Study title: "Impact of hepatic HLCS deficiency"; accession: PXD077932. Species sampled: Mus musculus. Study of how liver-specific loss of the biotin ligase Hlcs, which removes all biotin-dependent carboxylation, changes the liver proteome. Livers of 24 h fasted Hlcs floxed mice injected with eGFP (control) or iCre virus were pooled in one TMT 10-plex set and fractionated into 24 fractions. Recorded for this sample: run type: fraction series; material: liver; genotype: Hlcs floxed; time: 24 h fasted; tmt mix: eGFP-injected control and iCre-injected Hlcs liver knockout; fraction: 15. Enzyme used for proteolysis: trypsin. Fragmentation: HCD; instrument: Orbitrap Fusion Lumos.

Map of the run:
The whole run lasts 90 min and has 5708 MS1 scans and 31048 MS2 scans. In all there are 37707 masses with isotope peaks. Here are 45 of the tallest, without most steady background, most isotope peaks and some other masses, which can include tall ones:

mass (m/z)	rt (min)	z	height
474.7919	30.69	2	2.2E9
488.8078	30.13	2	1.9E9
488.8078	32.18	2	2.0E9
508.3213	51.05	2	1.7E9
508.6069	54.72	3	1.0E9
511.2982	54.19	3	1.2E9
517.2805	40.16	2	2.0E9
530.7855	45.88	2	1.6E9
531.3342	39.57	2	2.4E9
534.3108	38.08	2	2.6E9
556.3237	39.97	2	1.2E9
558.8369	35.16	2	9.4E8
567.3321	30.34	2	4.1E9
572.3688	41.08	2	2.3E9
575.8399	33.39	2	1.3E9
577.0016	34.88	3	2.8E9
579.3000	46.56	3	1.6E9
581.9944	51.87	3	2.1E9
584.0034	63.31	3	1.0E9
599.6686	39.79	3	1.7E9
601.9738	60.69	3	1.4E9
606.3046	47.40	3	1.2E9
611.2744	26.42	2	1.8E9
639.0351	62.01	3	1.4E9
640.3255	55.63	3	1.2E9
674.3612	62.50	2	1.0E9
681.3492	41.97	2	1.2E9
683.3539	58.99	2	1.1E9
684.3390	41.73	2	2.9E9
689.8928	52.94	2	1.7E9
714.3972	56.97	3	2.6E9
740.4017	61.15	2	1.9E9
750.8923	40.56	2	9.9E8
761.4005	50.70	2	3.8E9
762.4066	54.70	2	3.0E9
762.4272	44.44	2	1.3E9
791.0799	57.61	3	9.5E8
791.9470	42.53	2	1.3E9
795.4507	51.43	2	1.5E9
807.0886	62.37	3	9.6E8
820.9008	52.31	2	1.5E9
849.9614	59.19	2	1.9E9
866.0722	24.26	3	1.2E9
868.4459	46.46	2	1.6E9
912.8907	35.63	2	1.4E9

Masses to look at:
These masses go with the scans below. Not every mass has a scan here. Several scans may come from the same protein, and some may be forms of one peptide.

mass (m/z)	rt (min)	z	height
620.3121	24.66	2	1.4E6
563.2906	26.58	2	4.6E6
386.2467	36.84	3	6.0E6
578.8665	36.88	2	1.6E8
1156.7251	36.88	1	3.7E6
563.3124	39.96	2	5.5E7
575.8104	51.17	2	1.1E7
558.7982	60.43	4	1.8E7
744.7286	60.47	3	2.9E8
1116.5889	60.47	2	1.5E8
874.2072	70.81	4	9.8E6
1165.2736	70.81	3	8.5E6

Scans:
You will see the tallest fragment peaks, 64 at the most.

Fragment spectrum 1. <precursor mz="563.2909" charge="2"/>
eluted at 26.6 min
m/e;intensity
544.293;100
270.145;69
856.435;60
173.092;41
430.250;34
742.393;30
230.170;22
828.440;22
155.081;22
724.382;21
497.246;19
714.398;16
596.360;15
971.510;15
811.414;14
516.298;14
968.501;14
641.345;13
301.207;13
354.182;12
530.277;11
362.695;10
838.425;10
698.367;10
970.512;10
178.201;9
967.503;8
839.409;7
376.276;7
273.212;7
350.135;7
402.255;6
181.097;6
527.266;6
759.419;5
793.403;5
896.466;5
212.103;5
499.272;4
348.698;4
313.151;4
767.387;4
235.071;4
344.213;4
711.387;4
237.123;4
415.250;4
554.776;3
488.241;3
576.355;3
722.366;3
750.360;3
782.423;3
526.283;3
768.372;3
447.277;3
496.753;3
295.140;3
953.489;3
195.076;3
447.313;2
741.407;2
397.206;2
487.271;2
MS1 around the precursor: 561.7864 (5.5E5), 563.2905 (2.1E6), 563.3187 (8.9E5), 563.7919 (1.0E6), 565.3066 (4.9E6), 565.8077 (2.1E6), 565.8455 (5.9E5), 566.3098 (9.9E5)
Ranked matches:
1) [TMT6plex]-AENPTNPGP, near certain, 99%
Source protein: Fibrinogen alpha chain (Fga, E9PV24)
Peaks accounted for:
y2 173.092
y3 270.145
b1 301.207
b2 430.250
b3 544.293
b4 641.345
b5 742.393
b6 856.435
b7 953.489
y2-H2O 155.081
b3-H2O 526.283
b3-NH3 527.266
b5-H2O 724.382
b6-H2O 838.425
b6-NH3 839.409
a1 273.212
a2 402.255
a3 516.298
a5 714.398
a6 828.440
precursor-NH3++ 554.776
int(NP) 212.103
int(NPT-H2O) 295.140
int(NPT) 313.151
tag ion 230.170

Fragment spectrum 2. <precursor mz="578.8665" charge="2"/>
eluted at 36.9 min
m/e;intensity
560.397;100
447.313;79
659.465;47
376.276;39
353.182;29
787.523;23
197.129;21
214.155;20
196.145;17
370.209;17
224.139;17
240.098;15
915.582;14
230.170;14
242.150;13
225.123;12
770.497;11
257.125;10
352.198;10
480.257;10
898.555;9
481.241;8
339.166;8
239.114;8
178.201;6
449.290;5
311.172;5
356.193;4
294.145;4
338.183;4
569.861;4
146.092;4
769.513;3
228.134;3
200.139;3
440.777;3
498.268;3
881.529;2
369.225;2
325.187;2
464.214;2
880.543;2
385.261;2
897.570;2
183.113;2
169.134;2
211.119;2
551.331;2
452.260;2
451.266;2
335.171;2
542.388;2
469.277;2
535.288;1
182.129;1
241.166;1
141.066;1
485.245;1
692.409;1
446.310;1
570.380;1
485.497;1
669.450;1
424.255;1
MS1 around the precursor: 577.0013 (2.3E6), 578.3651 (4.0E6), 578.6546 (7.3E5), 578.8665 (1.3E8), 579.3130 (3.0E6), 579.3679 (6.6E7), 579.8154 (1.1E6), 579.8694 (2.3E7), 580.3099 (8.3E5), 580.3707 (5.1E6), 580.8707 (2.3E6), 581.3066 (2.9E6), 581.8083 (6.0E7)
Ranked matches:
1) QLQQVIAK[TMT6plex], near certain, 99%
Source protein: Fibrinogen alpha chain (Fga, E9PV24)
Peaks accounted for:
y1 376.276
y2 447.313
y3 560.397
y4 659.465
y5 787.523
y6 915.582
b2 242.150
b3 370.209
b4 498.268
y3-H2O 542.388
y5-NH3 770.497
y6-NH3 898.555
b2-H2O 224.139
b2-NH3 225.123
b3-H2O 352.198
b3-NH3 353.182
b4-H2O 480.257
b4-NH3 481.241
b6-H2O 692.409
a2 214.155
precursor-H2O++ 569.861
int(QV-CO) 200.139
int(QV) 228.134
int(QQ) 257.125
int(QQV) 356.193
int(LQQV) 469.277
tag ion 230.170

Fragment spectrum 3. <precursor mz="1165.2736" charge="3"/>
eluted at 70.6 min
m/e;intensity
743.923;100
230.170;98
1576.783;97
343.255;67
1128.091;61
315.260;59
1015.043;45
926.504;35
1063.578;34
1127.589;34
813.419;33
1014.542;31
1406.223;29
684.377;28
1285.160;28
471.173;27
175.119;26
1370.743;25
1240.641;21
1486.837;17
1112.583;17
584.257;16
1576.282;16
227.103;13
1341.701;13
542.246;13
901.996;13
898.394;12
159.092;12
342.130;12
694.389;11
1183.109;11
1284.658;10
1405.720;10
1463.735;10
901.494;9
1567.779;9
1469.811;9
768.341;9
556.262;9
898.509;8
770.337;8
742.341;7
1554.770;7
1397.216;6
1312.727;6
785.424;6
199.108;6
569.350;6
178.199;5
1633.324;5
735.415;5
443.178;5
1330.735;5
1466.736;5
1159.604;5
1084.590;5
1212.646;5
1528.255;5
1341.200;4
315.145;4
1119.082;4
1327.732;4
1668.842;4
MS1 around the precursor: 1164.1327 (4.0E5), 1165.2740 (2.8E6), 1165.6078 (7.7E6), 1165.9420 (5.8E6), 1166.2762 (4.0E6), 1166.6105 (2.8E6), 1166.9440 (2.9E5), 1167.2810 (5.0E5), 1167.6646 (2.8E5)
Ranked matches:
1) [TMT6plex]-IPEDEIWQPEPESLDVPARPITSTFLER, very likely, 90%
Source protein: Amine oxidase [flavin-containing] B (Maob, Q8BW75)
Peaks accounted for:
y1 175.119
y9 1063.578
y12++ 694.389
y13 1486.837
y13++ 743.923
y16++ 901.494
y18++ 1014.542
y20++ 1127.589
y22++ 1284.658
y23++ 1341.200
y24++ 1405.720
y27++ 1576.282
b1 343.255
b3 569.350
b4 684.377
b5 813.419
b6 926.504
b7 1112.583
b8 1240.641
b10 1466.736
y12-NH3 1370.743
y13-NH3 1469.811
y13-NH3++ 735.415
y20-NH3++ 1119.082
y21-NH3++ 1183.109
y24-NH3++ 1397.216
y27-NH3++ 1567.779
b23-H2O++ 1406.223
a1 315.260
a5 785.424
a6 898.509
a7 1084.590
a8 1212.646
precursor-NH3+++ 1159.604
int(PE-CO) 199.108
int(PE) 227.103
int(WQ) 315.145
int(PED) 342.130
int(EPES) 443.178
int(PEDE) 471.173
int(PESLD) 542.246
int(PEDEI) 584.257
int(PEDEIW) 770.337
immonium W 159.092
tag ion 230.170
y16++ iso1 901.996
y18++ iso1 1015.043
y20++ iso1 1128.091
y22++ iso1 1285.160
y23++ iso1 1341.701

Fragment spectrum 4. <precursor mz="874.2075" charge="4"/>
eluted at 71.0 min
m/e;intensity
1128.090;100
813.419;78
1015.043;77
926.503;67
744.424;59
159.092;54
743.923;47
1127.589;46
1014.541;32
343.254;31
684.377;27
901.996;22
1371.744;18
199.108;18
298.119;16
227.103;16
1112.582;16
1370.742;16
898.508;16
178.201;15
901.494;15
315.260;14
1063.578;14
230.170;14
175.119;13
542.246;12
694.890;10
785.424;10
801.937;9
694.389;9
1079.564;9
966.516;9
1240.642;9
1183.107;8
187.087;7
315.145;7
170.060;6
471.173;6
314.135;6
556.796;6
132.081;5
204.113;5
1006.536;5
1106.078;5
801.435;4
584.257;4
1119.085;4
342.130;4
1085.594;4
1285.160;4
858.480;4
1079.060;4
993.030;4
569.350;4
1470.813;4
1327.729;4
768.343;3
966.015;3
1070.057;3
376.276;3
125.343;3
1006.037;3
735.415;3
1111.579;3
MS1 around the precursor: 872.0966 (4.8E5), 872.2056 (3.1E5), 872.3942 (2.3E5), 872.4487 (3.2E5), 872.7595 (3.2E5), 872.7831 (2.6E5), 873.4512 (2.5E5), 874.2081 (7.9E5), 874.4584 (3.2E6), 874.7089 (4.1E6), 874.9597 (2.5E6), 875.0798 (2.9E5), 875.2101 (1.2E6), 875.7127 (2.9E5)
The same neutral mass as scan 3, at another charge and at about the same time. The peaks in common include that scan's b8, y1, y9, y12++, y13++, y16++, y18++ and y20++.
Ranked matches:
1) [TMT6plex]-IPEDEIWQPEPESLDVPARPITSTFLER, near certain, 99%
Source protein: Amine oxidase [flavin-containing] B (Maob, Q8BW75)
Peaks accounted for:
y1 175.119
y8 966.516
y9 1063.578
y12++ 694.389
y13++ 743.923
y14++ 801.435
y16++ 901.494
y17++ 966.015
y18++ 1014.541
y19++ 1079.060
y20++ 1127.589
b1 343.254
b3 569.350
b4 684.377
b5 813.419
b6 926.503
b7 1112.582
b8 1240.642
y12-NH3 1370.742
y13-NH3++ 735.415
y18-NH3++ 1006.037
y19-H2O++ 1070.057
y20-NH3++ 1119.085
y21-NH3++ 1183.107
a1 315.260
a5 785.424
a6 898.508
int(PE-CO) 199.108
int(PE) 227.103
int(PES) 314.135
int(WQ) 315.145
int(PED) 342.130
int(PEDE) 471.173
int(PESLD) 542.246
int(PEDEI) 584.257
immonium W 159.092
tag ion 230.170
y12++ iso1 694.890
y13++ iso1 744.424
y16++ iso1 901.996
y18-NH3++ iso1 1006.536
y19++ iso1 1079.564
y20++ iso1 1128.090
y12-NH3 iso1 1371.744

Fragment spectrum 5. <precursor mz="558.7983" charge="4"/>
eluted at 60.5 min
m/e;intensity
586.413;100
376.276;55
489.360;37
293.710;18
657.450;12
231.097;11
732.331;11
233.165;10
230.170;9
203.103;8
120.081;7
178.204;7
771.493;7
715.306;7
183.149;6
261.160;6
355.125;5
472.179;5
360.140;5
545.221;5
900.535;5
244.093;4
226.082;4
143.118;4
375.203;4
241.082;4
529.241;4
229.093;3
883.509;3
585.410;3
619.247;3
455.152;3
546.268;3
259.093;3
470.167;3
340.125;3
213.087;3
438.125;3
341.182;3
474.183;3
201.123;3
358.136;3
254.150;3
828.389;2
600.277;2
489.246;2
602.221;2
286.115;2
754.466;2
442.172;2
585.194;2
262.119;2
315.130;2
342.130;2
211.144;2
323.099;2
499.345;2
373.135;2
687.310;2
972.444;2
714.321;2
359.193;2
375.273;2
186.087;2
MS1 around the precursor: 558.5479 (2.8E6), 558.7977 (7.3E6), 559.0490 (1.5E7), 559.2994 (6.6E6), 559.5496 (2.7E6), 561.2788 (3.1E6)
Ranked matches:
1) IFNNGADLSGITEENAPLK[TMT6plex], near certain, 99%
Source protein: Alpha-1-antitrypsin 1-4 (Serpina1d, Q00897) (or a close relative)
Peaks accounted for:
y1 376.276
y2 489.360
y3 586.413
y3++ 293.710
y4 657.450
y5 771.493
y6 900.535
b2 261.160
b3 375.203
b4 489.246
b5 546.268
b7 732.331
y5-NH3 754.466
y6-NH3 883.509
b5-NH3 529.241
b6-NH3 600.277
b7-H2O 714.321
b7-NH3 715.306
b8-NH3 828.389
b10-NH3 972.444
a2 233.165
int(PL-CO) 183.149
int(NA) 186.087
int(LS) 201.123
int(TE-CO) 203.103
int(PL) 211.144
int(TE-H2O) 213.087
int(EN-H2O) 226.082
int(NN) 229.093
int(TE) 231.097
int(EE-H2O) 241.082
int(EN) 244.093
int(EE) 259.093
int(FN) 262.119
int(NNG) 286.115
int(ENA) 315.130
int(TEE-H2O) 342.130
int(EEN-H2O) 355.125
int(NGAD) 358.136
int(SGIT) 359.193
int(TEE) 360.140
int(EEN) 373.135
int(TEEN) 474.183
immonium F 120.081
tag ion 230.170

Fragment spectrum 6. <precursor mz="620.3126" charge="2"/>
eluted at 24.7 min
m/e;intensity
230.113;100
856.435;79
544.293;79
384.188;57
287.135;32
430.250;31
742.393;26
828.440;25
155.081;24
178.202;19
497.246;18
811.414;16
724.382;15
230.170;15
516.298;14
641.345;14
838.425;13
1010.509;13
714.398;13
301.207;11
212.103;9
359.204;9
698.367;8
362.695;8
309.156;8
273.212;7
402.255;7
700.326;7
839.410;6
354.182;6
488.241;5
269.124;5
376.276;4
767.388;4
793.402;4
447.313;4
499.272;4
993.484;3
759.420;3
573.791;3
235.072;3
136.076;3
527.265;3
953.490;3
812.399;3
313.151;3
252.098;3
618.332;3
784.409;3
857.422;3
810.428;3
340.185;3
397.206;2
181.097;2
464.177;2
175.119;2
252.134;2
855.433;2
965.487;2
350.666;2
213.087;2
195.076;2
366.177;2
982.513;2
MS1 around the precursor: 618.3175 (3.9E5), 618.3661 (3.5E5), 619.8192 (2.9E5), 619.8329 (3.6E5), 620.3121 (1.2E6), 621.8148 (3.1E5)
Relative to scan 1, the neutral mass is about 114.04 Da heavier. Recurring here: scan 1's b1, b2, b3, b4, b5, b6 and b7. Shifted by that mass: that scan's y2 to 287.135 (y4 here), y3 to 384.188 (y5 here).
Ranked matches:
1) [TMT6plex]-AENPTNPGPGG, near certain, 99%
Source protein: Fibrinogen alpha chain (Fga, E9PV24)
Peaks accounted for:
y3 230.113
y4 287.135
y5 384.188
b1 301.207
b2 430.250
b3 544.293
b4 641.345
b5 742.393
b6 856.435
b7 953.490
b8 1010.509
y3-H2O 212.103
y4-H2O 269.124
b3-NH3 527.265
b5-H2O 724.382
b6-H2O 838.425
b6-NH3 839.410
b8-NH3 993.484
a1 273.212
a2 402.255
a3 516.298
a5 714.398
a6 828.440
a8 982.513
int(PG) 155.081
int(PGP) 252.134
int(PGPG) 309.156
int(NPT) 313.151
int(NPGP) 366.177
tag ion 230.170

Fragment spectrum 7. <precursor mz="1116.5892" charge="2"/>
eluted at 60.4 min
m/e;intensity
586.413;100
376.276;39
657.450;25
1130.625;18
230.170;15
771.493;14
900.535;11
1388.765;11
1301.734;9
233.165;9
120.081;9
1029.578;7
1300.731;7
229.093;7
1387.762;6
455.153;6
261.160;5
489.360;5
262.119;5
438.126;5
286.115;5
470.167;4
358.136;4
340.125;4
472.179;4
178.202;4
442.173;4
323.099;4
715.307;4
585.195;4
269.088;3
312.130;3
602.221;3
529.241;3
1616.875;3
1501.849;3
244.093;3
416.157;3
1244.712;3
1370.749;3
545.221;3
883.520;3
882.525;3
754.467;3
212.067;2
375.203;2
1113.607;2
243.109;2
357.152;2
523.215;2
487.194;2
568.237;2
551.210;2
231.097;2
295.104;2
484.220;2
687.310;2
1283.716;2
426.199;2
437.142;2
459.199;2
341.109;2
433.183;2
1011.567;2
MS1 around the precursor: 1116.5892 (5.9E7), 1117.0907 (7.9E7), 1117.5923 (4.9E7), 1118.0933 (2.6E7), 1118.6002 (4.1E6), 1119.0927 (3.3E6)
Same neutral mass as scan 5, at another charge and at about the same time. Shared peaks include scan 5's b2, b3, y1, y2, y3, y4, y5 and y6.
Ranked matches:
1) IFNNGADLSGITEENAPLK[TMT6plex], near certain, 99%
Source protein: Alpha-1-antitrypsin 1-4 (Serpina1d, Q00897) (or a close relative)
Peaks accounted for:
y1 376.276
y2 489.360
y3 586.413
y4 657.450
y5 771.493
y6 900.535
y7 1029.578
y8 1130.625
y10 1300.731
y11 1387.762
b2 261.160
b3 375.203
y5-NH3 754.467
y6-H2O 882.525
y7-H2O 1011.567
y8-NH3 1113.607
y10-NH3 1283.716
y11-NH3 1370.749
b5-NH3 529.241
b7-NH3 715.307
a2 233.165
int(NN) 229.093
int(TE) 231.097
int(NGA) 243.109
int(EN) 244.093
int(FN) 262.119
int(NNG) 286.115
int(NNGA) 357.152
int(NGAD) 358.136
int(FNNG) 433.183
immonium F 120.081
tag ion 230.170
y10 iso1 1301.734
y11 iso1 1388.765

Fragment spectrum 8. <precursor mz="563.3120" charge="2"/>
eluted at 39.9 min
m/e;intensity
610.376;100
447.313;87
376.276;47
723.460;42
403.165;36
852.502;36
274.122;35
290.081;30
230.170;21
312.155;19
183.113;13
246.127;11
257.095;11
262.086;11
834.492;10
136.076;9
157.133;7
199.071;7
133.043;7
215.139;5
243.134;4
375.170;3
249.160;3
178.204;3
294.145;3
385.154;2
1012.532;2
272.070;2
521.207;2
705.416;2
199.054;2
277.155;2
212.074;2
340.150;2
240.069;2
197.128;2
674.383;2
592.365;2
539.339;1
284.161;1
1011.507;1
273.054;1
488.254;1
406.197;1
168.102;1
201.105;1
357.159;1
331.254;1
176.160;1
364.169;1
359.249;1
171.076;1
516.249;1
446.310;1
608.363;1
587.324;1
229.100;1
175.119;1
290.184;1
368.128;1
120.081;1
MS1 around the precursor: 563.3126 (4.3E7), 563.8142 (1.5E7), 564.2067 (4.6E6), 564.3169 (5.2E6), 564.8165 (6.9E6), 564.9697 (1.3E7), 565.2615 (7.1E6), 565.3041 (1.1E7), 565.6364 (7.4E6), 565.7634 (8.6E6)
Ranked matches:
1) LC[Carbamidomethyl]ELYAK[TMT6plex], near certain, 98%
Source protein: Amine oxidase [flavin-containing] B (Maob, Q8BW75) (or a close relative)
Peaks accounted for:
y1 376.276
y2 447.313
y3 610.376
y4 723.460
y5 852.502
y6 1012.532
b2 274.122
b3 403.165
b4 516.249
y1-NH3 359.249
y3-H2O 592.365
y5-H2O 834.492
b3-H2O 385.154
a2 246.127
a3 375.170
a4 488.254
int(EL-CO) 215.139
int(EL) 243.134
int(LY-CO) 249.160
int(C[Carbamidomethyl]E-CO) 262.086
int(C[Carbamidomethyl]E-H2O) 272.070
int(LY) 277.155
int(C[Carbamidomethyl]E) 290.081
int(ELY) 406.197
immonium C(cam) 133.043
immonium Y 136.076
tag ion 230.170

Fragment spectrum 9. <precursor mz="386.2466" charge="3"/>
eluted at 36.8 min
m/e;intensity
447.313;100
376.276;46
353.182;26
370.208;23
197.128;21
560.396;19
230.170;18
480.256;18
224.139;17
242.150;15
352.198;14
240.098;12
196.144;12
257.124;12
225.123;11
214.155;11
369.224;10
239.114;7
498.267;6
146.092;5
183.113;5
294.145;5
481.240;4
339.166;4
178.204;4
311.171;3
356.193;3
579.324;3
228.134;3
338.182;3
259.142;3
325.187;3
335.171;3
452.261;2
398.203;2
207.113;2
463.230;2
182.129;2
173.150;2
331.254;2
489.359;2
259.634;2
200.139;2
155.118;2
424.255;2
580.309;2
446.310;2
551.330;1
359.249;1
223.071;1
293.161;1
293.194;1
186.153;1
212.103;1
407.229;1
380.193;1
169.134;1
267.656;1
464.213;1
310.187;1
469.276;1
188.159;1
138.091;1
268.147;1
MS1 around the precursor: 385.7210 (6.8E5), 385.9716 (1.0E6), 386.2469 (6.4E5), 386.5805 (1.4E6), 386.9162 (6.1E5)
The same neutral mass as scan 2, at another charge and at about the same time. Shared peaks include scan 2's b2, b3, b4, y1, y2 and y3.
Ranked matches:
1) QLQQVIAK[TMT6plex], near certain, 99%
Source protein: Fibrinogen alpha chain (Fga, E9PV24)
Peaks accounted for:
y1 376.276
y2 447.313
y3 560.396
b2 242.150
b3 370.208
b4 498.267
y1-NH3 359.249
b2-H2O 224.139
b2-NH3 225.123
b3-H2O 352.198
b3-NH3 353.182
b4-H2O 480.256
b4-NH3 481.240
b5-H2O 579.324
b5-NH3 580.309
a2 214.155
int(QV-CO) 200.139
int(QV) 228.134
int(QQ) 257.124
int(QQV) 356.193
int(LQQV) 469.276
tag ion 230.170

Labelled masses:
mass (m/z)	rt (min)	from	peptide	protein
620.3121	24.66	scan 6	[TMT6plex]-AENPTNPGPGG	Fga
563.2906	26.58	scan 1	[TMT6plex]-AENPTNPGP	Fga
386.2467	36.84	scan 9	QLQQVIAK[TMT6plex]	Fga
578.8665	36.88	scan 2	QLQQVIAK[TMT6plex]	Fga
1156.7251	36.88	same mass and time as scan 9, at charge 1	QLQQVIAK[TMT6plex]	Fga
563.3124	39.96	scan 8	LC[Carbamidomethyl]ELYAK[TMT6plex]	Maob (or a close relative)
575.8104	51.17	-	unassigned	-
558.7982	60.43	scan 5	IFNNGADLSGITEENAPLK[TMT6plex]	Serpina1d (or a close relative)
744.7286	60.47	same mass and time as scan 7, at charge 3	IFNNGADLSGITEENAPLK[TMT6plex]	Serpina1d (or a close relative)
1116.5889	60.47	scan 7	IFNNGADLSGITEENAPLK[TMT6plex]	Serpina1d (or a close relative)
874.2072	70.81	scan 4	[TMT6plex]-IPEDEIWQPEPESLDVPARPITSTFLER	Maob
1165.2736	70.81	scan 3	[TMT6plex]-IPEDEIWQPEPESLDVPARPITSTFLER	Maob

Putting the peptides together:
- Scans 1, 2, 6 and 9: 3 peptides of Fibrinogen alpha chain (Fga, E9PV24). These scans cover residues 204-211 and 296-306 of its 789 residues.
- Scans 3, 4 and 8: 2 peptides of Amine oxidase [flavin-containing] B (Maob, Q8BW75). These scans cover residues 364-370 and 457-484 of its 520 residues. 1 of the peptides could also come from a close relative.